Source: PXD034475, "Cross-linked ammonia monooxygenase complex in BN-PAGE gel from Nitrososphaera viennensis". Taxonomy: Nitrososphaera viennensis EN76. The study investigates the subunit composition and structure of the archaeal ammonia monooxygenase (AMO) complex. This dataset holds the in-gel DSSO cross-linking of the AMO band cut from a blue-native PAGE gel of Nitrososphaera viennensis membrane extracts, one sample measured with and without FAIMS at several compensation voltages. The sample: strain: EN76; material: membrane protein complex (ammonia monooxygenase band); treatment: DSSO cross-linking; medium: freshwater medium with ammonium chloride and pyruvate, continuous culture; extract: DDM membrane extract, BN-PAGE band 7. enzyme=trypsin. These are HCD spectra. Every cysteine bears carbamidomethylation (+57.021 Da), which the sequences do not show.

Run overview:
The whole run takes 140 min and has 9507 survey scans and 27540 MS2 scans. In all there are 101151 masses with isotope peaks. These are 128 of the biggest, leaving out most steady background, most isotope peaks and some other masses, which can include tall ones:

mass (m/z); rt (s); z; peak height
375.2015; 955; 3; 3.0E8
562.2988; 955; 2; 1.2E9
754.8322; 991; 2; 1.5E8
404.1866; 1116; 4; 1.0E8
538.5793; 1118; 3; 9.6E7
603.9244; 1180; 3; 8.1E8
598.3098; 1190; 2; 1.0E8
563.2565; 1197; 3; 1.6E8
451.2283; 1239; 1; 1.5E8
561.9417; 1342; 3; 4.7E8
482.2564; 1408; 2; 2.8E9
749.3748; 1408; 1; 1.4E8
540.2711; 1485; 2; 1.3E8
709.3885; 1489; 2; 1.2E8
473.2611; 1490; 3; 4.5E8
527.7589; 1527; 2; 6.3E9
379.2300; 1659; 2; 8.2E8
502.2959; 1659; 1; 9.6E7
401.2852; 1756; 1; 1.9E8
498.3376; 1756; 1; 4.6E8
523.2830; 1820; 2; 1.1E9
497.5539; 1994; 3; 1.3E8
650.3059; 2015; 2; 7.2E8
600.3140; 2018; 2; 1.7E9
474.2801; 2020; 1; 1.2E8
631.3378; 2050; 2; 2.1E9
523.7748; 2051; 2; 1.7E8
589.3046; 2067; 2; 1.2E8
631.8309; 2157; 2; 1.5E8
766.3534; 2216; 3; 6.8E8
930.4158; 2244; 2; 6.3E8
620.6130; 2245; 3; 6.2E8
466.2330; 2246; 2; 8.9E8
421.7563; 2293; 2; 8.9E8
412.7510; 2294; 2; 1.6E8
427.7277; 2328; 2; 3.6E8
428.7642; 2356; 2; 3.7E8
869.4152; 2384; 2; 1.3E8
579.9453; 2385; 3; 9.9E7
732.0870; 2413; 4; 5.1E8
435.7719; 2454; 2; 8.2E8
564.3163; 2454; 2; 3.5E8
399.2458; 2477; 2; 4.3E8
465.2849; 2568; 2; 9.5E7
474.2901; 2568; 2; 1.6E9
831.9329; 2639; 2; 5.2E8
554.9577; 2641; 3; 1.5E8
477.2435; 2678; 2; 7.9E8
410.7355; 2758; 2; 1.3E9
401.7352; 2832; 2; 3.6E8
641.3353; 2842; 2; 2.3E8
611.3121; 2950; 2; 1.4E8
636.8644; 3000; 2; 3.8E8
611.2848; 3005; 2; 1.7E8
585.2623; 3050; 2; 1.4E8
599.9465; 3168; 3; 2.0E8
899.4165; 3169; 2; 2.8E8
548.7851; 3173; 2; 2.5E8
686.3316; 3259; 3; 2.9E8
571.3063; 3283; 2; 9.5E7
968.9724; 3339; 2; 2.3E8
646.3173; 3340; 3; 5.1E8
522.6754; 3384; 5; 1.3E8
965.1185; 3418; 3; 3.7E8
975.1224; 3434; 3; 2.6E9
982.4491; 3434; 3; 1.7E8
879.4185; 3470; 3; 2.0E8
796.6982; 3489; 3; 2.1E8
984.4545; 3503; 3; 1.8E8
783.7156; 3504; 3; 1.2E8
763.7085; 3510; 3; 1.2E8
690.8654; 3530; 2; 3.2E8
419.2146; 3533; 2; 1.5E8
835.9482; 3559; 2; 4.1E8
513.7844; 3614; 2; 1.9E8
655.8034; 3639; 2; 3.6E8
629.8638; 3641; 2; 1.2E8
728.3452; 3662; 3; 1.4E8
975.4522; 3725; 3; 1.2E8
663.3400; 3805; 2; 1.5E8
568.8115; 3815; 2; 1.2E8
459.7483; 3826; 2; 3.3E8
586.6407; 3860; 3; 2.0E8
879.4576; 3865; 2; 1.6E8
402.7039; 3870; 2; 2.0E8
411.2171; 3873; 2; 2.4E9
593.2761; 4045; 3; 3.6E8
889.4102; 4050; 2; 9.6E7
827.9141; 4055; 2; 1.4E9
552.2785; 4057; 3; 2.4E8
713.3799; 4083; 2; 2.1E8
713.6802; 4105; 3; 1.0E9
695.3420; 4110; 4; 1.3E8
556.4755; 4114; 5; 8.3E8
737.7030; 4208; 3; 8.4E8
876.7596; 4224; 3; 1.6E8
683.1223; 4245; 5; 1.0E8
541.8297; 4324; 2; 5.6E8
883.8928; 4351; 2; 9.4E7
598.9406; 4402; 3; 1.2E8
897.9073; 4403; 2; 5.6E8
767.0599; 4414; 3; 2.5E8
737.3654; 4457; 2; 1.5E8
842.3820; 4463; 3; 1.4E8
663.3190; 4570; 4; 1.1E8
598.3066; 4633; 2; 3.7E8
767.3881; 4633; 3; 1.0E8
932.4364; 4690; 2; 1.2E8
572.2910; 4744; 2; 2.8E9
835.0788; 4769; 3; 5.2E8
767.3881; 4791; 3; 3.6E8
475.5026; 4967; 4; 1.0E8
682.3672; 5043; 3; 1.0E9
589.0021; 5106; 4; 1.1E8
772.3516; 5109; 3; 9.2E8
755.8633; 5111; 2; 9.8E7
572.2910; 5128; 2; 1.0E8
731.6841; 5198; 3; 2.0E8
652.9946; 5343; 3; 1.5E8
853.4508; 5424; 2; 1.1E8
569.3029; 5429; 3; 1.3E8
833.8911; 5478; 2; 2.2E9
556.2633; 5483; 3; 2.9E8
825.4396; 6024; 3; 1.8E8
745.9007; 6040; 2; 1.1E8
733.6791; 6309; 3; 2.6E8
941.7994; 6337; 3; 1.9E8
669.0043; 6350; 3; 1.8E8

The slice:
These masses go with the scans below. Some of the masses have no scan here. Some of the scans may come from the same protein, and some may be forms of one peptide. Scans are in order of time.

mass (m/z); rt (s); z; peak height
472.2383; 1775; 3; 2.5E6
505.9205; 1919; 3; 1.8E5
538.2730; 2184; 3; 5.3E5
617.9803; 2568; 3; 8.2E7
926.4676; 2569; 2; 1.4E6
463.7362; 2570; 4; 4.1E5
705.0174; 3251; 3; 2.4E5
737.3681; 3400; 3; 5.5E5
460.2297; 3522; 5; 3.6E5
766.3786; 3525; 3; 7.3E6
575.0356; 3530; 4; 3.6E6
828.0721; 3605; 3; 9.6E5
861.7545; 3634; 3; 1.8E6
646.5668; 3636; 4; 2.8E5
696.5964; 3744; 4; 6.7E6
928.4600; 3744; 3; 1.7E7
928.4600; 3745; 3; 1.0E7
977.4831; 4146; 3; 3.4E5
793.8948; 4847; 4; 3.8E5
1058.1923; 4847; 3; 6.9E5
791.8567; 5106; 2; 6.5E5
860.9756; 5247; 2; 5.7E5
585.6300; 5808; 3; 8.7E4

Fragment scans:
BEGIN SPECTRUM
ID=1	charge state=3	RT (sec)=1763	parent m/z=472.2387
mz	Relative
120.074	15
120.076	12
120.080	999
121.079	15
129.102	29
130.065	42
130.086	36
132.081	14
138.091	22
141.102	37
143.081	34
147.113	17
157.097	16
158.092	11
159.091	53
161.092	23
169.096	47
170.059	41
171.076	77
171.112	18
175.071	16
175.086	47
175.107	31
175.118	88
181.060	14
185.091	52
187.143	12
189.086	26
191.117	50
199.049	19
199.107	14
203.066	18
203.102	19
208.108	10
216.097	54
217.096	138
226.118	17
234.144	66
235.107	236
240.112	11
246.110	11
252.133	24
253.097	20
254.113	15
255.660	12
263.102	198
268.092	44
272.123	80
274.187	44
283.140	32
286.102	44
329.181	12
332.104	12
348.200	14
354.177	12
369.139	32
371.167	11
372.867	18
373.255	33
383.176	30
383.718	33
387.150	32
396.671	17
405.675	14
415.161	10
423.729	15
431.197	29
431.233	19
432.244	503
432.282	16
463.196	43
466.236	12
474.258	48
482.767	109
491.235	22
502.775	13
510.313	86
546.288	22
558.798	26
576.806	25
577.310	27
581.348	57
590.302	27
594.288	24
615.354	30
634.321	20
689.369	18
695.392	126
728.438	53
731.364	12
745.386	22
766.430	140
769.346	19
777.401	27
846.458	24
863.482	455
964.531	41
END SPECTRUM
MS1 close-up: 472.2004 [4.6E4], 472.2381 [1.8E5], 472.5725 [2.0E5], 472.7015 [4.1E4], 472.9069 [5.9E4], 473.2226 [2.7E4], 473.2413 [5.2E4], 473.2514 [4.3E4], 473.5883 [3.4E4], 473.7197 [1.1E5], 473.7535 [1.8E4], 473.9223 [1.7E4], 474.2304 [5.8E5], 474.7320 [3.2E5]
Peak identities:
175.118	y1
274.187	y2
373.255	y3
510.313	y4
255.660	y4²⁺
581.348	y5
695.392	y6
348.200	y6²⁺
766.430	y7
383.718	y7²⁺
863.482	y8
432.244	y8²⁺
964.531	y9
482.767	y9²⁺
576.806	y11²⁺
634.321	y12²⁺
263.102	b2
158.092	y1-NH3
846.458	y8-NH3
423.729	y8-NH3²⁺
474.258	y9-NH3²⁺
235.107	a2
466.236	prec-H2O³⁺
141.102	internal PA-CO
161.092	internal ST-CO
169.096	internal PA
171.076	internal ST-H2O
171.112	internal TP-CO
175.071	internal DS-CO
175.107	internal TT-CO
185.091	internal TT-H2O
189.086	internal ST
199.107	internal TP
203.066	internal DS
203.102	internal TT
283.140	internal PAN
354.177	internal PANA
491.235	internal PANAH
590.302	internal PANAHV
120.080	immonium F
577.310	y11²⁺+i
Best hit: FDSTTPANAHVVR
Estimated probability: 0.99
From: Uncharacterized protein (NVIE_016740, A0A060HS03)

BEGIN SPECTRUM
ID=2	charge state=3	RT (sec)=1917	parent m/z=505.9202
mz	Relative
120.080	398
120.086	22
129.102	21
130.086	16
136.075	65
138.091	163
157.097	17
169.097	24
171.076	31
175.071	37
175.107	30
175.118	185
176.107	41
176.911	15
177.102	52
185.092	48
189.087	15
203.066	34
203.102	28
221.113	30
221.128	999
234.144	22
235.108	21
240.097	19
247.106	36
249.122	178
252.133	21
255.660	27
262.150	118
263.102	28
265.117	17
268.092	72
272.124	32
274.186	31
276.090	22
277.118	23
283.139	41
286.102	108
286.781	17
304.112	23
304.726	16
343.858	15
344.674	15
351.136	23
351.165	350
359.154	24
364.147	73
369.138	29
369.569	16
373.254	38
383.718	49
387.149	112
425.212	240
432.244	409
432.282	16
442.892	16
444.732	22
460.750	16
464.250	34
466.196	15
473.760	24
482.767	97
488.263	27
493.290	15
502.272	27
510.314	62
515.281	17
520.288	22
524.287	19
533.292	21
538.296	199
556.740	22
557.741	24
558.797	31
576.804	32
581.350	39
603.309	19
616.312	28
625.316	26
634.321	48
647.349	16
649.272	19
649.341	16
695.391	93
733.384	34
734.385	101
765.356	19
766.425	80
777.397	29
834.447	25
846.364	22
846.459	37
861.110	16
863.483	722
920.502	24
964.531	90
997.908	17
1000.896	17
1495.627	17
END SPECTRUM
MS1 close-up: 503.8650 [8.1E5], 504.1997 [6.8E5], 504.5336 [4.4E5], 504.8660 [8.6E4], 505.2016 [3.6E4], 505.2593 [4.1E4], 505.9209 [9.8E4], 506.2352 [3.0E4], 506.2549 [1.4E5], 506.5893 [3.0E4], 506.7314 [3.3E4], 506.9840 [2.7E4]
Compared with scan 1, the neutral mass is about 101.04 Da heavier. Shared peaks include scan 1's y7, y7²⁺, y8, y8²⁺, y9, y9²⁺, y11²⁺ and y12²⁺. Shifted by that mass: scan 1's b2 to 364.147 (b3 here).
Peak identities:
175.118	y1
274.186	y2
373.254	y3
510.314	y4
255.660	y4²⁺
581.350	y5
695.391	y6
766.425	y7
383.718	y7²⁺
863.483	y8
432.244	y8²⁺
964.531	y9
482.767	y9²⁺
533.292	y10²⁺
576.804	y11²⁺
634.321	y12²⁺
249.122	b2
364.147	b3
493.290	y4-NH3
846.459	y8-NH3
473.760	y9-H2O²⁺
524.287	y10-H2O²⁺
625.316	y12-H2O²⁺
221.128	a2
169.097	internal PA
171.076	internal ST-H2O
175.071	internal DS-CO
175.107	internal TT-CO
185.092	internal TT-H2O
189.087	internal ST
203.066	internal DS
203.102	internal TT
235.108	internal FD-CO
263.102	internal FD
283.139	internal PAN
286.102	internal DST-H2O
304.112	internal DST
120.080	immonium F
Best hit: TFDSTTPANAHVVR
Estimated probability: 0.99
From: Uncharacterized protein (NVIE_016740, A0A060HS03)

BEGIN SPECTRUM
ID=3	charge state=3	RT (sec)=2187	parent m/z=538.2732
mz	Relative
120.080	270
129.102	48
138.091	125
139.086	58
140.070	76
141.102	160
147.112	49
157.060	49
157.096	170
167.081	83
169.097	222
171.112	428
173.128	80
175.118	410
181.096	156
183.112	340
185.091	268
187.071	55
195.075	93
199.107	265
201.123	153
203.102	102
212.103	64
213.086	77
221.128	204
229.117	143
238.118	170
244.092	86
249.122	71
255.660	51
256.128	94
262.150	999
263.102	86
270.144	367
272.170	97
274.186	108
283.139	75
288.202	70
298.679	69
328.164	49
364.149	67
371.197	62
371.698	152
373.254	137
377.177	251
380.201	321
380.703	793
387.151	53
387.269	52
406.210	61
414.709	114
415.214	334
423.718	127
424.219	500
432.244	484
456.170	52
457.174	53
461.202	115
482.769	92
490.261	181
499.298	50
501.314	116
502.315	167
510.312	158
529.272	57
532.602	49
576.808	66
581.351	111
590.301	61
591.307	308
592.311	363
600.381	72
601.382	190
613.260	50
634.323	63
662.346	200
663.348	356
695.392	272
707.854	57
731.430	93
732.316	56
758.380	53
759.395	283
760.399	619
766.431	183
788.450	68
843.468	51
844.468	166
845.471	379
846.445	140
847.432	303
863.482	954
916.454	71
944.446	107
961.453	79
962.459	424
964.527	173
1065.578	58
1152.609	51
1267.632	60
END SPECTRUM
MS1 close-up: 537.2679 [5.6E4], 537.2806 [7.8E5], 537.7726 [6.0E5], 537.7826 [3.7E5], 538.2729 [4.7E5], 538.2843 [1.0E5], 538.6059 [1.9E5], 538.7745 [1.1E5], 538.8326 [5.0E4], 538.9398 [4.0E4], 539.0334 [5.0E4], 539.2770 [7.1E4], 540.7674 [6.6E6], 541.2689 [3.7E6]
Against scan 2, this peptide measures about 97.06 Da heavier. Shared peaks include that scan's y6, y7, y8, y8²⁺, y9, y9²⁺, y11²⁺ and y12²⁺. Moved by the same mass: scan 2's b3 to 461.202 (b4 here).
Peak identities:
175.118	y1
274.186	y2
373.254	y3
510.312	y4
255.660	y4²⁺
581.351	y5
695.392	y6
766.431	y7
863.482	y8
432.244	y8²⁺
964.527	y9
482.769	y9²⁺
1065.578	y10
1152.609	y11
576.808	y11²⁺
1267.632	y12
634.323	y12²⁺
707.854	y13²⁺
758.380	y14²⁺
199.107	b2
461.202	b4
181.096	b2-H2O
328.164	b3-H2O
732.316	b7-H2O
171.112	a2
532.602	prec-NH3³⁺
270.144	internal TPA
283.139	internal PAN
364.149	internal TFD
590.301	internal PANAHV
120.080	immonium F
Best hit: PTFDSTTPANAHVVR
Estimated probability: 0.99
From: Uncharacterized protein (NVIE_016740, A0A060HS03)

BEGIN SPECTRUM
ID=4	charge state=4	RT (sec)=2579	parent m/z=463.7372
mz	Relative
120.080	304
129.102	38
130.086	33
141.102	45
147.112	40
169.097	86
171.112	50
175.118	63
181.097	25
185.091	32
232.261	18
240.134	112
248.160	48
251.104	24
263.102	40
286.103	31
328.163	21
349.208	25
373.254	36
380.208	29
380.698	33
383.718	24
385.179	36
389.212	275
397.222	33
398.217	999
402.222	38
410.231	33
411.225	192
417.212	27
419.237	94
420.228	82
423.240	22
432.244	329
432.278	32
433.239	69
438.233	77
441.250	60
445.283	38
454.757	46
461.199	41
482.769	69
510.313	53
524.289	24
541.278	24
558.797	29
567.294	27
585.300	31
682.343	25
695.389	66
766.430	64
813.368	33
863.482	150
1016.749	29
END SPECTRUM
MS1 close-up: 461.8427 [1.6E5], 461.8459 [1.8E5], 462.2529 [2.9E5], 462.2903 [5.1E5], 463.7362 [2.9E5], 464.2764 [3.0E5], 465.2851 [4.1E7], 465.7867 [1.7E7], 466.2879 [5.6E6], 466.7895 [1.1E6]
Against scan 3, the neutral mass is about 239.12 Da heavier. The peaks in common include that scan's y1, y3, y4, y6, y7, y8, y8²⁺ and y9²⁺. Moved by the same mass: scan 3's b2 to 438.233 (b5 here).
Peak identities:
175.118	y1
373.254	y3
510.313	y4
695.389	y6
766.430	y7
383.718	y7²⁺
863.482	y8
432.244	y8²⁺
482.769	y9²⁺
169.097	b2
240.134	b3
438.233	b5
585.300	b6
524.289	y10-H2O²⁺
420.228	b5-H2O
567.294	b6-H2O
141.102	a2
417.212	internal APTF
461.199	internal PTFD
120.080	immonium F
Best hit: PAAPTFDSTTPANAHVVR
Estimated probability: 0.99
From: Uncharacterized protein (NVIE_016740, A0A060HS03)

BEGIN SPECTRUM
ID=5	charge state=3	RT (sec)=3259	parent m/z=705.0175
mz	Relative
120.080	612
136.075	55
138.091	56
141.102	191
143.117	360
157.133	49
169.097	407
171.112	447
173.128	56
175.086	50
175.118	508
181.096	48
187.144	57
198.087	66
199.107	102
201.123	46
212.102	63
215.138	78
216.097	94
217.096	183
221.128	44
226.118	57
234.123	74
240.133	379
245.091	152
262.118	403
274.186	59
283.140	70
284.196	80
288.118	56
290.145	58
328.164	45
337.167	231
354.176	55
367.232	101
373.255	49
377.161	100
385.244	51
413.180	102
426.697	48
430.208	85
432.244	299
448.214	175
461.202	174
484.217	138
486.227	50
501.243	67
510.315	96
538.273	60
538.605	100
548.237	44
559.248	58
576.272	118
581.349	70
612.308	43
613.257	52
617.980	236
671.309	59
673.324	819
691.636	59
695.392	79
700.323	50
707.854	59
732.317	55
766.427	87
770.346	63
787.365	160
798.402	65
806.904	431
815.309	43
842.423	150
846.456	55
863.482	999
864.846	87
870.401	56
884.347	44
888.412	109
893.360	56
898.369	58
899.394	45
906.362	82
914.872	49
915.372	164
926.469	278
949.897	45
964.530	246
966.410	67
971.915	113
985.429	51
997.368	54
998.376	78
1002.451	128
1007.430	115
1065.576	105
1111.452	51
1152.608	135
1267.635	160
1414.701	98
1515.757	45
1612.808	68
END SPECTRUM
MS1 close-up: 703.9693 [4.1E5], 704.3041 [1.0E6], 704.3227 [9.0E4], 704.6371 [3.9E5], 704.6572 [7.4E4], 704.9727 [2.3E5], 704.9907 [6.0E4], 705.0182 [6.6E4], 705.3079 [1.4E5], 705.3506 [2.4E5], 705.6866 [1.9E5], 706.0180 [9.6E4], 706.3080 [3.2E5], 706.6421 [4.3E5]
Against scan 4, the neutral mass is about 261.11 Da heavier. Shared peaks include that scan's y1, y3, y4, y6, y7, y8 and y8²⁺. Shifted by that mass: scan 4's b2 to 430.208 (b4 here), b3 to 501.243 (b5 here).
Peak identities:
175.118	y1
274.186	y2
373.255	y3
510.315	y4
581.349	y5
695.392	y6
766.427	y7
863.482	y8
432.244	y8²⁺
964.530	y9
1065.576	y10
1152.608	y11
1267.635	y12
1414.701	y13
707.854	y13²⁺
1515.757	y14
1612.808	y15
806.904	y15²⁺
842.423	y16²⁺
926.469	y18²⁺
617.980	y18³⁺
262.118	b2
430.208	b4
501.243	b5
846.456	y8-NH3
245.091	b2-NH3
413.180	b4-NH3
484.217	b5-NH3
234.123	a2
141.102	internal PA-CO
169.097	internal PA
171.112	internal PT-CO
181.096	internal PT-H2O
199.107	internal PT
212.102	internal NP
240.133	internal PAA
283.140	internal NPA
354.176	internal NPAA
461.202	internal PTFD
548.237	internal PTFDS
120.080	immonium F
Best hit: FNPAAPTFDSTTPANAHVVR
Estimated probability: 0.99
From: Uncharacterized protein (NVIE_016740, A0A060HS03)

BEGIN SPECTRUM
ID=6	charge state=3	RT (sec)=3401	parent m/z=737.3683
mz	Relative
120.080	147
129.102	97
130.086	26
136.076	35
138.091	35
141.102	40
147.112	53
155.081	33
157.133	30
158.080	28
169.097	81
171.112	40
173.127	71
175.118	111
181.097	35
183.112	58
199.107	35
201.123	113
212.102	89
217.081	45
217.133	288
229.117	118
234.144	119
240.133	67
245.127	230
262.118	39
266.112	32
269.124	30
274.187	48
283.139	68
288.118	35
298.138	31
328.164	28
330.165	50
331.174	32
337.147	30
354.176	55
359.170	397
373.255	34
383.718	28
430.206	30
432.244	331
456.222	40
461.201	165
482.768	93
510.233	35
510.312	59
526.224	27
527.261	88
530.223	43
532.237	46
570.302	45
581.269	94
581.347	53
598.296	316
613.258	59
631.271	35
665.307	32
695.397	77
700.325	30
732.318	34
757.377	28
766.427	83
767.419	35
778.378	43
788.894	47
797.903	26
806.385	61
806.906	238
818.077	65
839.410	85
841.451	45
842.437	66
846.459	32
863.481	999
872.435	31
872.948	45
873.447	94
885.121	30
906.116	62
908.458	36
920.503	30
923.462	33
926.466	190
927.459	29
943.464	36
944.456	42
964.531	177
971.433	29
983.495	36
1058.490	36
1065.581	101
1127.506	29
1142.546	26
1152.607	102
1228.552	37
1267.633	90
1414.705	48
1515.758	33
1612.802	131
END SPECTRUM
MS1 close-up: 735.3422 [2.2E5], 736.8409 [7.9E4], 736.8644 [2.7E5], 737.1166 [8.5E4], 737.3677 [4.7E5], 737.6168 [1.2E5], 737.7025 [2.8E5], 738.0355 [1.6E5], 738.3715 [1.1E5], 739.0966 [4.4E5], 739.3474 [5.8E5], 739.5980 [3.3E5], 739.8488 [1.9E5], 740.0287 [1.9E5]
Compared with scan 5, this peptide measures about 97.05 Da heavier. The peaks in common include that scan's y10, y11, y12, y13, y14, y15, y15²⁺ and y18²⁺. Shifted by that mass: scan 5's b2 to 359.170 (b3 here), b4 to 527.261 (b5 here), b5 to 598.296 (b6 here).
Peak identities:
175.118	y1
274.187	y2
373.255	y3
510.312	y4
581.347	y5
695.397	y6
766.427	y7
383.718	y7²⁺
863.481	y8
432.244	y8²⁺
964.531	y9
482.768	y9²⁺
1065.581	y10
1152.607	y11
1267.633	y12
1414.705	y13
1515.758	y14
1612.802	y15
806.906	y15²⁺
926.466	y18²⁺
983.495	y19²⁺
245.127	b2
359.170	b3
456.222	b4
527.261	b5
598.296	b6
943.464	b9
1058.490	b10
846.459	y8-NH3
797.903	y15-H2O²⁺
510.233	b5-NH3
581.269	b6-NH3
778.378	b8-H2O
1127.506	b11-H2O
1228.552	b12-H2O
217.133	a2
331.174	a3
570.302	a6
141.102	internal PA-CO
169.097	internal PA
171.112	internal PT-CO
181.097	internal PT-H2O
199.107	internal PT
212.102	internal NP
240.133	internal PAA
262.118	internal FN
283.139	internal NPA
354.176	internal NPAA
430.206	internal FNPA
461.201	internal PTFD
120.080	immonium F
Best hit: PFNPAAPTFDSTTPANAHVVR
Estimated probability: 0.99
From: Uncharacterized protein (NVIE_016740, A0A060HS03)

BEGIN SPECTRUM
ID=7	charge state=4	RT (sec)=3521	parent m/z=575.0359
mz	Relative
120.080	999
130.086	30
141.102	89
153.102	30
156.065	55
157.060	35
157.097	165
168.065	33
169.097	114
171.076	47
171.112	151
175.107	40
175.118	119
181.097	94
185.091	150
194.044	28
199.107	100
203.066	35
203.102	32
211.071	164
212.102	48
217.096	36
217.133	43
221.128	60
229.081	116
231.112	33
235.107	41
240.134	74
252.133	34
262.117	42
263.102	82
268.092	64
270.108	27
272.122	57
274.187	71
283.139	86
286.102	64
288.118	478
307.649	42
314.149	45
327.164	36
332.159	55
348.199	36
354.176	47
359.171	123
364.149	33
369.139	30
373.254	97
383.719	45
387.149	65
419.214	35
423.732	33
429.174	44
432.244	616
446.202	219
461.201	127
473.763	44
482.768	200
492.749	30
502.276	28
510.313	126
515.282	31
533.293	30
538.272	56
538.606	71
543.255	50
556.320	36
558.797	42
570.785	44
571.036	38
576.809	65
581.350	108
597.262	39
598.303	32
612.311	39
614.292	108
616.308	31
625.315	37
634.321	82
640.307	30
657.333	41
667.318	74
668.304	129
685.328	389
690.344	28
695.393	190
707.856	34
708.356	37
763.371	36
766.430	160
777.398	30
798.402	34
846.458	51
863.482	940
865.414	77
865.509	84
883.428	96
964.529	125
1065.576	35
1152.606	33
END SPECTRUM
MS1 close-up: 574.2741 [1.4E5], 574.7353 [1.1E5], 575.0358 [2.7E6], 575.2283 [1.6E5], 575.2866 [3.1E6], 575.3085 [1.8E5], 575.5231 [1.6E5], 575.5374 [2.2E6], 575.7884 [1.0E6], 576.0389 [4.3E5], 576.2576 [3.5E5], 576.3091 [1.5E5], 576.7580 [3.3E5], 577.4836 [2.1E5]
Relative to scan 6, the neutral mass is about 87.03 Da heavier. The peaks in common include scan 6's y7, y7²⁺, y8, y8²⁺, y9, y9²⁺, y10 and y11. Moved by the same mass: scan 6's b2 to 332.159 (b3 here), b3 to 446.202 (b4 here), b4 to 543.255 (b5 here), b5 to 614.292 (b6 here), b6 to 685.328 (b7 here).
Peak identities:
175.118	y1
274.187	y2
373.254	y3
510.313	y4
581.350	y5
695.393	y6
348.199	y6²⁺
766.430	y7
383.719	y7²⁺
863.482	y8
432.244	y8²⁺
964.529	y9
482.768	y9²⁺
1065.576	y10
533.293	y10²⁺
1152.606	y11
576.809	y11²⁺
634.321	y12²⁺
707.856	y13²⁺
538.272	y15³⁺
185.091	b2
332.159	b3
446.202	b4
543.255	b5
614.292	b6
685.328	b7
883.428	b9
846.458	y8-NH3
423.732	y8-NH3²⁺
473.763	y9-H2O²⁺
625.315	y12-H2O²⁺
314.149	b3-H2O
429.174	b4-NH3
597.262	b6-NH3
667.318	b7-H2O
668.304	b7-NH3
865.414	b9-H2O
157.097	a2
657.333	a7
570.785	prec-NH3⁴⁺
141.102	internal PA-CO
169.097	internal PA
171.112	internal PT-CO
175.107	internal TT-CO
181.097	internal PT-H2O
199.107	internal PT
203.066	internal DS
203.102	internal TT
212.102	internal NP
235.107	internal FD-CO
240.134	internal PAA
262.117	internal FN
263.102	internal FD
283.139	internal NPA
354.176	internal NPAA
359.171	internal PFN
364.149	internal TFD
461.201	internal PTFD
120.080	immonium F
538.606	y15³⁺+i
571.036	prec-NH3⁴⁺+i
708.356	y13²⁺+i
Best hit: SPFNPAAPTFDSTTPANAHVVR
Estimated probability: 0.98
From: Uncharacterized protein (NVIE_016740, A0A060HS03)

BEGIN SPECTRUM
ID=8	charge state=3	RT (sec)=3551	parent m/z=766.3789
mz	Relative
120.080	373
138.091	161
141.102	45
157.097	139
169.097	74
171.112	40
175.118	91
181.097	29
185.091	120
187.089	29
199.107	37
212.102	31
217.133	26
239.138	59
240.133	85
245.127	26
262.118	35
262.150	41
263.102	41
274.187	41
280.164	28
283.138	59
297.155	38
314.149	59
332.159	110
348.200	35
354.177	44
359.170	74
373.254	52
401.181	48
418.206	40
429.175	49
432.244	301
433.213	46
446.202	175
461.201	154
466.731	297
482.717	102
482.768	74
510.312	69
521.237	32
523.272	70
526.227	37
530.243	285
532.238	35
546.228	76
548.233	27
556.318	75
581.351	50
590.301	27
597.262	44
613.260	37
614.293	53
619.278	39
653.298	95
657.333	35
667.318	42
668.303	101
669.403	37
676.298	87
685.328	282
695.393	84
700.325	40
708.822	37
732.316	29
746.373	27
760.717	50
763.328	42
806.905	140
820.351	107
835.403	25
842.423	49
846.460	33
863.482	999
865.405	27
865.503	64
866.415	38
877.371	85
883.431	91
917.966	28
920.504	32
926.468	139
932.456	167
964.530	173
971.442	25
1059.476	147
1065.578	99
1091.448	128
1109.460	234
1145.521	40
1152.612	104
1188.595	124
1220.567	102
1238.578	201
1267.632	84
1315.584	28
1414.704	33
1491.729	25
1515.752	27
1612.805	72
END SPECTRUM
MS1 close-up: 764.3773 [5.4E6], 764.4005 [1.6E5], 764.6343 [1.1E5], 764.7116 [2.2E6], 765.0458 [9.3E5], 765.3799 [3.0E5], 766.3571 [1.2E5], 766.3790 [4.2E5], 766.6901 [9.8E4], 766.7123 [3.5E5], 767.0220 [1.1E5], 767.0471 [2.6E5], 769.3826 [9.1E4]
Same neutral mass as scan 7, in a different charge state. Recurring here: scan 7's y6, y6²⁺, y8, y8²⁺, y9, y9²⁺, y10 and y11.
Peak identities:
175.118	y1
274.187	y2
373.254	y3
510.312	y4
581.351	y5
695.393	y6
348.200	y6²⁺
863.482	y8
432.244	y8²⁺
964.530	y9
482.768	y9²⁺
1065.578	y10
1152.612	y11
1267.632	y12
1414.704	y13
1515.752	y14
1612.805	y15
806.905	y15²⁺
842.423	y16²⁺
926.468	y18²⁺
185.091	b2
332.159	b3
446.202	b4
614.293	b6
685.328	b7
883.431	b9
1145.521	b11
846.460	y8-NH3
314.149	b3-H2O
429.175	b4-NH3
526.227	b5-NH3
597.262	b6-NH3
667.318	b7-H2O
668.303	b7-NH3
1315.584	b13-H2O
157.097	a2
418.206	a4
657.333	a7
141.102	internal PA-CO
169.097	internal PA
171.112	internal PT-CO
181.097	internal PT-H2O
199.107	internal PT
212.102	internal NP
217.133	internal PF-CO
240.133	internal PAA
245.127	internal PF
262.118	internal FN
263.102	internal FD
283.138	internal NPA
354.177	internal NPAA
359.170	internal PFN
461.201	internal PTFD
548.233	internal PTFDS
590.301	internal PANAHV
120.080	immonium F
Best hit: SPFNPAAPTFDSTTPANAHVVR
Estimated probability: 0.98
From: Uncharacterized protein (NVIE_016740, A0A060HS03)

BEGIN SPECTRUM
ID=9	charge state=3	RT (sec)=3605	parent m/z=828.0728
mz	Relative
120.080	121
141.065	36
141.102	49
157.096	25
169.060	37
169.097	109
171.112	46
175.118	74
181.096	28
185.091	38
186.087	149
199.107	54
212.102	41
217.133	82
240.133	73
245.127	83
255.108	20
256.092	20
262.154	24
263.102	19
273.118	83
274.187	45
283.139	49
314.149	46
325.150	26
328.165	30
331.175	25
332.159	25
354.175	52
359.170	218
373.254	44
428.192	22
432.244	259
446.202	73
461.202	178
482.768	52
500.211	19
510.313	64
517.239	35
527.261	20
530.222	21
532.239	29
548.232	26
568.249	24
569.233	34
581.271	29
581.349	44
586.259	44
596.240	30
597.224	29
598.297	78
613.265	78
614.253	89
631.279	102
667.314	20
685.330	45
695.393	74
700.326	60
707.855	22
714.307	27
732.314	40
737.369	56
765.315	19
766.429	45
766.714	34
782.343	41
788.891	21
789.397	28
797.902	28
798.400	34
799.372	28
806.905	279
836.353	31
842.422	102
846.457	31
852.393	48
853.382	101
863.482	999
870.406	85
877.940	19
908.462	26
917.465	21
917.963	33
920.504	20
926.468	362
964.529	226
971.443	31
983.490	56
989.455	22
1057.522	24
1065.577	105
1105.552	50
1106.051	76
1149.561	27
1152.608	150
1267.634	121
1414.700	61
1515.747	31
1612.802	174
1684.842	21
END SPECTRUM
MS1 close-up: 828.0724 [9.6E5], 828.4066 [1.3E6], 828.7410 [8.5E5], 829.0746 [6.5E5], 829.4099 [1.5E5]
Relative to scan 8, this peptide measures about 185.08 Da heavier. The peaks in common include that scan's y11, y12, y13, y14, y15, y15²⁺, y16²⁺ and y18²⁺. Shifted by that mass: scan 8's b3 to 517.239 (b5 here), b4 to 631.279 (b6 here), b6 to 799.372 (b8 here), b7 to 870.406 (b9 here).
Peak identities:
175.118	y1
274.187	y2
373.254	y3
510.313	y4
581.349	y5
695.393	y6
766.429	y7
863.482	y8
432.244	y8²⁺
964.529	y9
482.768	y9²⁺
1065.577	y10
1152.608	y11
1267.634	y12
1414.700	y13
707.855	y13²⁺
1515.747	y14
1612.802	y15
806.905	y15²⁺
842.422	y16²⁺
877.940	y17²⁺
926.468	y18²⁺
983.490	y19²⁺
1105.552	y21²⁺
737.369	y21³⁺
186.087	b2
273.118	b3
517.239	b5
631.279	b6
799.372	b8
870.406	b9
846.457	y8-NH3
797.902	y15-H2O²⁺
917.465	y18-H2O²⁺
917.963	y18-NH3²⁺
169.060	b2-NH3
255.108	b3-H2O
256.092	b3-NH3
500.211	b5-NH3
613.265	b6-H2O
614.253	b6-NH3
782.343	b8-NH3
852.393	b9-H2O
853.382	b9-NH3
141.102	internal PA-CO
157.096	internal SP-CO
169.097	internal PA
171.112	internal PT-CO
181.096	internal PT-H2O
185.091	internal SP
199.107	internal PT
212.102	internal NP
217.133	internal PF-CO
240.133	internal PAA
245.127	internal PF
263.102	internal FD
283.139	internal NPA
314.149	internal SPF-H2O
332.159	internal SPF
354.175	internal NPAA
359.170	internal PFN
446.202	internal NSPF
461.202	internal PTFD
527.261	internal PFNPA
548.232	internal PTFDS
598.297	internal PFNPAA
120.080	immonium F
798.400	y15-H2O²⁺+i
1106.051	y21²⁺+i
Best hit: ANSPFNPAAPTFDSTTPANAHVVR
Estimated probability: 0.99
From: Uncharacterized protein (NVIE_016740, A0A060HS03)

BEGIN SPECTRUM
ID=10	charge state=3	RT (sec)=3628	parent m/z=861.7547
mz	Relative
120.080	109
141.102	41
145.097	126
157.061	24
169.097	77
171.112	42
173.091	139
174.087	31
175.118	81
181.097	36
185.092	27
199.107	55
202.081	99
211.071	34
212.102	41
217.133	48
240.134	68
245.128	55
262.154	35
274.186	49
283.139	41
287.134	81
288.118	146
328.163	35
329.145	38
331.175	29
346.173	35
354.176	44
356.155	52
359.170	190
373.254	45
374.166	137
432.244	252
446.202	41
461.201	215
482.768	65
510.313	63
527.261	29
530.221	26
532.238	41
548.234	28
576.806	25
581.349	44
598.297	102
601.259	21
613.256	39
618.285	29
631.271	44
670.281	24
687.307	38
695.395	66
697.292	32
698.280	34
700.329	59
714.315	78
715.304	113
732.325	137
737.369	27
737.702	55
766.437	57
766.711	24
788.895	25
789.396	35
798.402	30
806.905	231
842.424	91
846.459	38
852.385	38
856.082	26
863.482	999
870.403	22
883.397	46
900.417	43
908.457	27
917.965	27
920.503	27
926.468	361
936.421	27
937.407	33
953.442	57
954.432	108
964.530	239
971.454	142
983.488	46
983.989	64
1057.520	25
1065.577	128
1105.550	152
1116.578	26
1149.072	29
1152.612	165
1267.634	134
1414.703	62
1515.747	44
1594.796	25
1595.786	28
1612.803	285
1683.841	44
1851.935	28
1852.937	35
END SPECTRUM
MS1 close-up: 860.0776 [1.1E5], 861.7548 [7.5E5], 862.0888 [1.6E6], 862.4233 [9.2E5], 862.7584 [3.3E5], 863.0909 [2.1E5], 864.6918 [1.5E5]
Relative to scan 9, the neutral mass is about 101.05 Da heavier. Recurring here: that scan's y13, y14, y15, y15²⁺, y16²⁺, y18²⁺, y19²⁺ and y21²⁺. Shifted by that mass: scan 9's b2 to 287.134 (b3 here), b3 to 374.166 (b4 here), b5 to 618.285 (b6 here), b6 to 732.325 (b7 here), b8 to 900.417 (b9 here).
Peak identities:
175.118	y1
274.186	y2
373.254	y3
510.313	y4
581.349	y5
695.395	y6
766.437	y7
863.482	y8
432.244	y8²⁺
964.530	y9
482.768	y9²⁺
1065.577	y10
1152.612	y11
576.806	y11²⁺
1267.634	y12
1414.703	y13
1515.747	y14
1612.803	y15
806.905	y15²⁺
1683.841	y16
842.424	y16²⁺
1851.935	y18
926.468	y18²⁺
983.488	y19²⁺
1105.550	y21²⁺
1149.072	y22²⁺
173.091	b2
287.134	b3
374.166	b4
618.285	b6
732.325	b7
900.417	b9
971.454	b10
846.459	y8-NH3
1594.796	y15-H2O
1595.786	y15-NH3
356.155	b4-H2O
601.259	b6-NH3
714.315	b7-H2O
715.304	b7-NH3
883.397	b9-NH3
953.442	b10-H2O
954.432	b10-NH3
145.097	a2
346.173	a4
856.082	prec-NH3³⁺
141.102	internal PA-CO
169.097	internal PA
171.112	internal PT-CO
174.087	internal NS-CO
181.097	internal PT-H2O
185.092	internal SP
199.107	internal PT
202.081	internal NS
212.102	internal NP
217.133	internal PF-CO
240.134	internal PAA
245.128	internal PF
283.139	internal NPA
354.176	internal NPAA
359.170	internal PFN
446.202	internal NSPF
461.201	internal PTFD
527.261	internal PFNPA
548.234	internal PTFDS
598.297	internal PFNPAA
120.080	immonium F
983.989	y19²⁺+i
1852.937	y18+i
Best hit: TANSPFNPAAPTFDSTTPANAHVVR
Estimated probability: 0.99
From: Uncharacterized protein (NVIE_016740, A0A060HS03)

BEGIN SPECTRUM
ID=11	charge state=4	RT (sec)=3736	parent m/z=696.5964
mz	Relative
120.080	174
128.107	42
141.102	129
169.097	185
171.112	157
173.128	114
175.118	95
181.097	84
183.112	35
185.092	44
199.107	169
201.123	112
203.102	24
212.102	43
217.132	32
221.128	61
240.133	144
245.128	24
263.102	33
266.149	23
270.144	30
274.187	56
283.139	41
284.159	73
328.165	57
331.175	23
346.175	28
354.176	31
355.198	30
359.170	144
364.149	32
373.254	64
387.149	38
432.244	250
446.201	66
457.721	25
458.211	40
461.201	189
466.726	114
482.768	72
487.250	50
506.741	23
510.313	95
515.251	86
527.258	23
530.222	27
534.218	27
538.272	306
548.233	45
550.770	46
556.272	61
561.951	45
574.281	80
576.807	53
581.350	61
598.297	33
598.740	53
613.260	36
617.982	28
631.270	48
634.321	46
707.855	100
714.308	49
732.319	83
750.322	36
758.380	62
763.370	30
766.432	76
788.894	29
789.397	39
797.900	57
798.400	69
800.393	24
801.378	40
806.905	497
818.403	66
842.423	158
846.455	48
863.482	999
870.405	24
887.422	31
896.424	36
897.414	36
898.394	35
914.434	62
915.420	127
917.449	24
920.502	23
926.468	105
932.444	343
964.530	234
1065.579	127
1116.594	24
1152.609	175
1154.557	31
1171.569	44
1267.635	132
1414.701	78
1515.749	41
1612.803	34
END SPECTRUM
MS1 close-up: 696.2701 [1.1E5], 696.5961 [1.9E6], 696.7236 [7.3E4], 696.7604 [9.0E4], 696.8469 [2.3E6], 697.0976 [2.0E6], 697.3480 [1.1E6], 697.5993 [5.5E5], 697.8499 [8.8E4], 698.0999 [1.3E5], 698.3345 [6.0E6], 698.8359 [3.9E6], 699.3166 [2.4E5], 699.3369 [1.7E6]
Against scan 10, this peptide measures about 200.11 Da heavier. Recurring here: scan 10's y11²⁺, y12, y13, y14, y15, y15²⁺, y16²⁺ and y18²⁺. Shifted by that mass: scan 10's b3 to 487.250 (b5 here), b4 to 574.281 (b6 here), b6 to 818.403 (b8 here), b7 to 932.444 (b9 here), b10 to 1171.569 (b12 here).
Peak identities:
175.118	y1
274.187	y2
373.254	y3
510.313	y4
581.350	y5
766.432	y7
863.482	y8
432.244	y8²⁺
964.530	y9
482.768	y9²⁺
1065.579	y10
1152.609	y11
576.807	y11²⁺
1267.635	y12
634.321	y12²⁺
1414.701	y13
707.855	y13²⁺
1515.749	y14
758.380	y14²⁺
1612.803	y15
806.905	y15²⁺
538.272	y15³⁺
842.423	y16²⁺
561.951	y16³⁺
926.468	y18²⁺
617.982	y18³⁺
201.123	b2
487.250	b5
574.281	b6
818.403	b8
932.444	b9
1171.569	b12
846.455	y8-NH3
797.900	y15-H2O²⁺
183.112	b2-H2O
284.159	b3-H2O
355.198	b4-H2O
556.272	b6-H2O
800.393	b8-H2O
801.378	b8-NH3
914.434	b9-H2O
915.420	b9-NH3
173.128	a2
141.102	internal PA-CO
169.097	internal PA
171.112	internal PT-CO
181.097	internal PT-H2O
185.092	internal SP
199.107	internal PT
203.102	internal TT
212.102	internal NP
217.132	internal PF-CO
240.133	internal PAA
245.128	internal PF
263.102	internal FD
270.144	internal APT
283.139	internal NPA
328.165	internal PTF-H2O
346.175	internal PTF
354.176	internal NPAA
359.170	internal PFN
364.149	internal TFD
446.201	internal NSPF
461.201	internal PTFD
527.258	internal PFNPA
548.233	internal PTFDS
598.297	internal PFNPAA
120.080	immonium F
798.400	y15-H2O²⁺+i
Best hit: VTTANSPFNPAAPTFDSTTPANAHVVR
Estimated probability: 0.99
From: Uncharacterized protein (NVIE_016740, A0A060HS03)

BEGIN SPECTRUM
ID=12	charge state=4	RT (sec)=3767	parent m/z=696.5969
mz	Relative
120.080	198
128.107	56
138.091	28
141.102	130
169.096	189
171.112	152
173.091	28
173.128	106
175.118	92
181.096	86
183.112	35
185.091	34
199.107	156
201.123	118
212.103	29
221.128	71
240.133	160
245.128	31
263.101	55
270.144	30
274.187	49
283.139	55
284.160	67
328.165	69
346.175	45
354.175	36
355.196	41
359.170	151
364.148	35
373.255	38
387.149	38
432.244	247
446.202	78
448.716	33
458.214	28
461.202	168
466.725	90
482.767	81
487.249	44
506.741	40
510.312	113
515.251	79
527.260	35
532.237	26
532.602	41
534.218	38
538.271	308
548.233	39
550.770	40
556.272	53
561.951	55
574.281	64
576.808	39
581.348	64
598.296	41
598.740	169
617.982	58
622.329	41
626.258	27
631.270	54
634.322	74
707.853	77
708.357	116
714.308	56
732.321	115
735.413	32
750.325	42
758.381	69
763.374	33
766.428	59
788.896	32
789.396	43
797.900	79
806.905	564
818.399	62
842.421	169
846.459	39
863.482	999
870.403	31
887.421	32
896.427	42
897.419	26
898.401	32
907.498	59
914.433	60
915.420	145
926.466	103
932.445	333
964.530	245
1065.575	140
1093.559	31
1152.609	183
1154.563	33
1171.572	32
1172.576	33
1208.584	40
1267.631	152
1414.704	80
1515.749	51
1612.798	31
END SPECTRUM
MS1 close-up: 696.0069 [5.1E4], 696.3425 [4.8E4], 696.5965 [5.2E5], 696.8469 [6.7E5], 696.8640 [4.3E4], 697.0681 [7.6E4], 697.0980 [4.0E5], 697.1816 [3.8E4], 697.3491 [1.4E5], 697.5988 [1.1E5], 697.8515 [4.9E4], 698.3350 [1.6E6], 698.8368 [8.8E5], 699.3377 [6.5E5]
The same precursor as scan 11. The peaks in common include scan 11's y14²⁺, y15, y15²⁺, y15³⁺, y16²⁺, y16³⁺, y18²⁺ and y18³⁺.
Peak identities:
175.118	y1
274.187	y2
373.255	y3
510.312	y4
581.348	y5
766.428	y7
863.482	y8
432.244	y8²⁺
964.530	y9
482.767	y9²⁺
1065.575	y10
1152.609	y11
576.808	y11²⁺
1267.631	y12
634.322	y12²⁺
1414.704	y13
707.853	y13²⁺
1515.749	y14
758.381	y14²⁺
1612.798	y15
806.905	y15²⁺
538.271	y15³⁺
842.421	y16²⁺
561.951	y16³⁺
926.466	y18²⁺
617.982	y18³⁺
201.123	b2
487.249	b5
574.281	b6
818.399	b8
932.445	b9
1171.572	b12
846.459	y8-NH3
797.900	y15-H2O²⁺
183.112	b2-H2O
284.160	b3-H2O
355.196	b4-H2O
556.272	b6-H2O
914.433	b9-H2O
915.420	b9-NH3
173.128	a2
141.102	internal PA-CO
169.096	internal PA
171.112	internal PT-CO
173.091	internal TA
181.096	internal PT-H2O
185.091	internal SP
199.107	internal PT
212.103	internal NP
240.133	internal PAA
245.128	internal PF
263.101	internal FD
270.144	internal APT
283.139	internal NPA
328.165	internal PTF-H2O
346.175	internal PTF
354.175	internal NPAA
359.170	internal PFN
364.148	internal TFD
446.202	internal NSPF
461.202	internal PTFD
527.260	internal PFNPA
548.233	internal PTFDS
598.296	internal PFNPAA
120.080	immonium F
708.357	y13²⁺+i
1172.576	b12+i
Best hit: VTTANSPFNPAAPTFDSTTPANAHVVR
Estimated probability: 0.99
From: Uncharacterized protein (NVIE_016740, A0A060HS03)

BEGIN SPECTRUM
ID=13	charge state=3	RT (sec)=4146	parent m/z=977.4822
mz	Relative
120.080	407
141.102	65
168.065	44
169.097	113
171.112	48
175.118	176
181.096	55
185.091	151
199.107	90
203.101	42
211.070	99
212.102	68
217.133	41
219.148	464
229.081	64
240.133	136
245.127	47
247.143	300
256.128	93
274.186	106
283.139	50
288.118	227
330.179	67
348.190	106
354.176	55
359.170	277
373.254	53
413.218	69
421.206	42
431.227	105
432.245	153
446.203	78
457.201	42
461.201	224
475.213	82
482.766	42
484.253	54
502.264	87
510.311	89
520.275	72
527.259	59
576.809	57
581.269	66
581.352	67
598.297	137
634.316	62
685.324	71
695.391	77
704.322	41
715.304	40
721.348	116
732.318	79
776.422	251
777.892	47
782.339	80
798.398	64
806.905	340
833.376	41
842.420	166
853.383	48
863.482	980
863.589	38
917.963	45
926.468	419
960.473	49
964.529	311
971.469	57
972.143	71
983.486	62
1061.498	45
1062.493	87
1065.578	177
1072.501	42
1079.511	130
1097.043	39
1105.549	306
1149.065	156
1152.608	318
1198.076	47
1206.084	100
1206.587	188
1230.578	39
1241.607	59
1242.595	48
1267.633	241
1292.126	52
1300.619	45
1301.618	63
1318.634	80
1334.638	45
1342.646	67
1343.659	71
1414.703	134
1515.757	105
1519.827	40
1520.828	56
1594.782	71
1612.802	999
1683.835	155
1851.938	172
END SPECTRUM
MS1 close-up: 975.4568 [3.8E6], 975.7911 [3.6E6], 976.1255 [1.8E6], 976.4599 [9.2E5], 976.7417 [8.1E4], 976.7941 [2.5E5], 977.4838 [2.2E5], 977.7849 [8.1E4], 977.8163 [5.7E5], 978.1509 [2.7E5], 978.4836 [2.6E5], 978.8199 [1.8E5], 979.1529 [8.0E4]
Relative to scan 12, the neutral mass is about 147.07 Da heavier. Shared peaks include scan 12's y11²⁺, y12, y13, y14, y15, y15²⁺, y16²⁺ and y18²⁺. Moved by the same mass: that scan's b2 to 348.190 (b3 here), b5 to 634.316 (b6 here), b6 to 721.348 (b7 here), b9 to 1079.511 (b10 here), b12 to 1318.634 (b13 here).
Peak identities:
175.118	y1
274.186	y2
373.254	y3
510.311	y4
581.352	y5
695.391	y6
863.482	y8
432.245	y8²⁺
964.529	y9
482.766	y9²⁺
1065.578	y10
1152.608	y11
576.809	y11²⁺
1267.633	y12
1414.703	y13
1515.757	y14
1612.802	y15
806.905	y15²⁺
1683.835	y16
842.420	y16²⁺
1851.938	y18
926.468	y18²⁺
983.486	y19²⁺
1105.549	y21²⁺
1149.065	y22²⁺
1206.084	y23²⁺
1241.607	y24²⁺
1292.126	y25²⁺
1342.646	y26²⁺
247.143	b2
348.190	b3
520.275	b5
634.316	b6
721.348	b7
1079.511	b10
1318.634	b13
1594.782	y15-H2O
798.398	y15-NH3²⁺
1097.043	y21-NH3²⁺
330.179	b3-H2O
431.227	b4-H2O
502.264	b5-H2O
704.322	b7-NH3
1061.498	b10-H2O
1062.493	b10-NH3
1230.578	b12-NH3
1300.619	b13-H2O
1301.618	b13-NH3
219.148	a2
971.469	prec-H2O³⁺
141.102	internal PA-CO
169.097	internal PA
171.112	internal PT-CO
181.096	internal PT-H2O
185.091	internal SP
199.107	internal PT
203.101	internal TT
212.102	internal NP
217.133	internal PF-CO
240.133	internal PAA
245.127	internal PF
283.139	internal NPA
354.176	internal NPAA
359.170	internal PFN
446.203	internal NSPF
461.201	internal PTFD
527.259	internal PFNPA
598.297	internal PFNPAA
120.080	immonium F
1206.587	y23²⁺+i
Best hit: FVTTANSPFNPAAPTFDSTTPANAHVVR
Estimated probability: 0.99
From: Uncharacterized protein (NVIE_016740, A0A060HS03)

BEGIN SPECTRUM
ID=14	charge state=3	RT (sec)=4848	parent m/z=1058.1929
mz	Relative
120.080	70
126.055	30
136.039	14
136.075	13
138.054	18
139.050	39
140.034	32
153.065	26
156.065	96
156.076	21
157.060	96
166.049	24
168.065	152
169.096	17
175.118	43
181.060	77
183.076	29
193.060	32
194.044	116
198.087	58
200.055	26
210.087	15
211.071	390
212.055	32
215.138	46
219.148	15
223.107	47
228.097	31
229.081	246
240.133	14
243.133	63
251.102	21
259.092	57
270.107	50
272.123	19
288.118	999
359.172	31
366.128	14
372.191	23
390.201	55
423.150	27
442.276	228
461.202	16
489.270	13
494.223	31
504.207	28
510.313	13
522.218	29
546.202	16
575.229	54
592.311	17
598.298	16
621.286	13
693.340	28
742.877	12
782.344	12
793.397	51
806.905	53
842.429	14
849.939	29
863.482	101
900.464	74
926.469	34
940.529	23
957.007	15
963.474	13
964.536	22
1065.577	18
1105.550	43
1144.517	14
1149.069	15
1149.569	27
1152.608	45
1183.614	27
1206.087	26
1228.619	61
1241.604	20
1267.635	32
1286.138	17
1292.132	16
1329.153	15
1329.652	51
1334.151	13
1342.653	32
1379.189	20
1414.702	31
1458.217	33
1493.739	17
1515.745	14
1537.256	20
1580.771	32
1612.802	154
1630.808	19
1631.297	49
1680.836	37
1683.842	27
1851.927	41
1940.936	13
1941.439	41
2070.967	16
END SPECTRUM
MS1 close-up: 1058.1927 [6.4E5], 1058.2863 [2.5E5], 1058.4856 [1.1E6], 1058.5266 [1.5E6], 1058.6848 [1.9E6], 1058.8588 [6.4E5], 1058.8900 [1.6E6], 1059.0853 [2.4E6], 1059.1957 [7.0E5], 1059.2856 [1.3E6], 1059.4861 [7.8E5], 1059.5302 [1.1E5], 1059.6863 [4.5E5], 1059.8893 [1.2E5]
Relative to scan 13, this peptide measures about 242.13 Da heavier. Shared peaks include that scan's y18, y18²⁺, y21²⁺, y22²⁺, y23²⁺, y24²⁺, y25²⁺ and y26²⁺. Moved by the same mass: scan 13's b2 to 489.270 (b4 here), b7 to 963.474 (b9 here).
Peak identities:
175.118	y1
510.313	y4
863.482	y8
964.536	y9
1065.577	y10
1152.608	y11
1267.635	y12
1414.702	y13
1515.745	y14
1612.802	y15
806.905	y15²⁺
1683.842	y16
842.429	y16²⁺
1851.927	y18
926.469	y18²⁺
1105.550	y21²⁺
1149.069	y22²⁺
1206.087	y23²⁺
1241.604	y24²⁺
1292.132	y25²⁺
1342.653	y26²⁺
243.133	b2
390.201	b3
489.270	b4
963.474	b9
1334.151	y26-NH3²⁺
372.191	b3-H2O
215.138	a2
240.133	internal PAA
359.172	internal PFN
461.202	internal PTFD
598.298	internal PFNPAA
120.080	immonium F
1149.569	y22²⁺+i
Best hit: ELFVTTANSPFNPAAPTFDSTTPANAHVVR
Estimated probability: 0.99
From: Uncharacterized protein (NVIE_016740, A0A060HS03)

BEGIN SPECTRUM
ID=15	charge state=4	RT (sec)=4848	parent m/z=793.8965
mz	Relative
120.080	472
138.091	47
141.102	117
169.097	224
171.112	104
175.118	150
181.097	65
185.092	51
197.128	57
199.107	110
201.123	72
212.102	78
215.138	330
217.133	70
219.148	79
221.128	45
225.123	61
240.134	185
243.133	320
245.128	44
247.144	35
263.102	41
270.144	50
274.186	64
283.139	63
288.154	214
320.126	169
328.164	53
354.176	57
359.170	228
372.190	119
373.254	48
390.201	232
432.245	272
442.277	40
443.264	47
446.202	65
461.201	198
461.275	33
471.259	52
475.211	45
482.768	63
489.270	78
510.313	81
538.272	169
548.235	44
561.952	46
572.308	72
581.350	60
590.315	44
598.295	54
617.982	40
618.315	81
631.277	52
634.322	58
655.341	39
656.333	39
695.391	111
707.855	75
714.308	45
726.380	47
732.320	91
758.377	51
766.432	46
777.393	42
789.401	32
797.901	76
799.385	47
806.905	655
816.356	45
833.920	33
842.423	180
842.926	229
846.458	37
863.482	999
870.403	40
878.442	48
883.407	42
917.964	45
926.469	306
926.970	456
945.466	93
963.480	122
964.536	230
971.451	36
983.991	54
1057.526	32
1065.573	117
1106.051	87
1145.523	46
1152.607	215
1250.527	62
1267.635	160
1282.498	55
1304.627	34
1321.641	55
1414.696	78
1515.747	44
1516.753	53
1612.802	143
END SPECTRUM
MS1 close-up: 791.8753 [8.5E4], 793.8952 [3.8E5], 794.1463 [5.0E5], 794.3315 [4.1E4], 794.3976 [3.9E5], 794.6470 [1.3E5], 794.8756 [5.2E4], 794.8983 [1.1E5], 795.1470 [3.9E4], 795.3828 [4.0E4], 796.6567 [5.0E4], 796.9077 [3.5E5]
Same neutral mass as scan 14, in a different charge state and at about the same time. Recurring here: that scan's y11, y12, y13, y14, y15, y15²⁺, y16²⁺ and y18²⁺.
Peak identities:
175.118	y1
274.186	y2
373.254	y3
510.313	y4
581.350	y5
695.391	y6
766.432	y7
863.482	y8
432.245	y8²⁺
964.536	y9
482.768	y9²⁺
1065.573	y10
1152.607	y11
1267.635	y12
634.322	y12²⁺
1414.696	y13
707.855	y13²⁺
1515.747	y14
758.377	y14²⁺
1612.802	y15
806.905	y15²⁺
538.272	y15³⁺
842.423	y16²⁺
561.952	y16³⁺
926.469	y18²⁺
617.982	y18³⁺
243.133	b2
390.201	b3
489.270	b4
590.315	b5
963.480	b9
1321.641	b12
247.144	y4-NH3²⁺
846.458	y8-NH3
797.901	y15-H2O²⁺
225.123	b2-H2O
372.190	b3-H2O
471.259	b4-H2O
572.308	b5-H2O
945.466	b9-H2O
215.138	a2
461.275	a4
141.102	internal PA-CO
169.097	internal PA
171.112	internal PT-CO
181.097	internal PT-H2O
185.092	internal SP
199.107	internal PT
201.123	internal VT
212.102	internal NP
217.133	internal PF-CO
240.134	internal PAA
245.128	internal PF
263.102	internal FD
270.144	internal APT
283.139	internal NPA
354.176	internal NPAA
359.170	internal PFN
446.202	internal NSPF
461.201	internal PTFD
548.235	internal PTFDS
598.295	internal PFNPAA
120.080	immonium F
618.315	y18³⁺+i
842.926	y16²⁺+i
926.970	y18²⁺+i
1516.753	y14+i
Best hit: ELFVTTANSPFNPAAPTFDSTTPANAHVVR
Estimated probability: 0.99
From: Uncharacterized protein (NVIE_016740, A0A060HS03)

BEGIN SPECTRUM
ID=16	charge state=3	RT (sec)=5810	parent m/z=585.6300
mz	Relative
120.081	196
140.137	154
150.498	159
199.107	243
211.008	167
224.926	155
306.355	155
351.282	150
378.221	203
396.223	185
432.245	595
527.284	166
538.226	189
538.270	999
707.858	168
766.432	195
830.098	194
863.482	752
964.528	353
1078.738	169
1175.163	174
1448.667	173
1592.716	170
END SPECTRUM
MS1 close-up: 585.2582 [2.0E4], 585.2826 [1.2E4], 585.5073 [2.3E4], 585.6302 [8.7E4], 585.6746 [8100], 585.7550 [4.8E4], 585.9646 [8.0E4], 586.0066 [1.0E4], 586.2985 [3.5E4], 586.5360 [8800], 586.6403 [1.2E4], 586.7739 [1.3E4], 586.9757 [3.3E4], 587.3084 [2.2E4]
Relative to scan 4, the neutral mass is about 97.05 Da lighter. Shared peaks include scan 4's y7, y8 and y8²⁺.
Peak identities:
766.432	y7
863.482	y8
432.245	y8²⁺
964.528	y9
707.858	y13²⁺
538.270	y15³⁺
120.081	immonium F
Best hit: AAPTFDSTTPANAHVVR
Estimated probability: 0.90
From: Uncharacterized protein (NVIE_016740, A0A060HS03)

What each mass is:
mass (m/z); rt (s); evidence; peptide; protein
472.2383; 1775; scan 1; FDSTTPANAHVVR; Uncharacterized protein (A0A060HS03)
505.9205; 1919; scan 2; TFDSTTPANAHVVR; Uncharacterized protein (A0A060HS03)
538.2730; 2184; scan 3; PTFDSTTPANAHVVR; Uncharacterized protein (A0A060HS03)
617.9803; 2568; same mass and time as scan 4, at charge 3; PAAPTFDSTTPANAHVVR; Uncharacterized protein (A0A060HS03)
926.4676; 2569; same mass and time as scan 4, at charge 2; PAAPTFDSTTPANAHVVR; Uncharacterized protein (A0A060HS03)
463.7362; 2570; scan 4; PAAPTFDSTTPANAHVVR; Uncharacterized protein (A0A060HS03)
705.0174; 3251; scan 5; FNPAAPTFDSTTPANAHVVR; Uncharacterized protein (A0A060HS03)
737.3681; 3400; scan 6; PFNPAAPTFDSTTPANAHVVR; Uncharacterized protein (A0A060HS03)
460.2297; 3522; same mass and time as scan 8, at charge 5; SPFNPAAPTFDSTTPANAHVVR; Uncharacterized protein (A0A060HS03)
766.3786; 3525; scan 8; SPFNPAAPTFDSTTPANAHVVR; Uncharacterized protein (A0A060HS03)
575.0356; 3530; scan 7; SPFNPAAPTFDSTTPANAHVVR; Uncharacterized protein (A0A060HS03)
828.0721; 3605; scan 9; ANSPFNPAAPTFDSTTPANAHVVR; Uncharacterized protein (A0A060HS03)
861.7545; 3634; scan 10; TANSPFNPAAPTFDSTTPANAHVVR; Uncharacterized protein (A0A060HS03)
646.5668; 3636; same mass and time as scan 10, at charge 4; TANSPFNPAAPTFDSTTPANAHVVR; Uncharacterized protein (A0A060HS03)
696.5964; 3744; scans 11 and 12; VTTANSPFNPAAPTFDSTTPANAHVVR; Uncharacterized protein (A0A060HS03)
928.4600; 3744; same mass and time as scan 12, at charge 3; VTTANSPFNPAAPTFDSTTPANAHVVR; Uncharacterized protein (A0A060HS03)
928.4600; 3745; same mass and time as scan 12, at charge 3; VTTANSPFNPAAPTFDSTTPANAHVVR; Uncharacterized protein (A0A060HS03)
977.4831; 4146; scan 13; FVTTANSPFNPAAPTFDSTTPANAHVVR; Uncharacterized protein (A0A060HS03)
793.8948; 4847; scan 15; ELFVTTANSPFNPAAPTFDSTTPANAHVVR; Uncharacterized protein (A0A060HS03)
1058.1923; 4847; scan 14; ELFVTTANSPFNPAAPTFDSTTPANAHVVR; Uncharacterized protein (A0A060HS03)
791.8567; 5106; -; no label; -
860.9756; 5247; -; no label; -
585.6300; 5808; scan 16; AAPTFDSTTPANAHVVR; Uncharacterized protein (A0A060HS03)

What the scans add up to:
- Scans 1, 2, 3, 4, 5, 6, 7, 8, 9, 10, 11, 12, 13, 14, 15 and 16: 13 peptides of Uncharacterized protein (NVIE_016740, A0A060HS03). These scans cover residues 111-140 of its 1202 residues.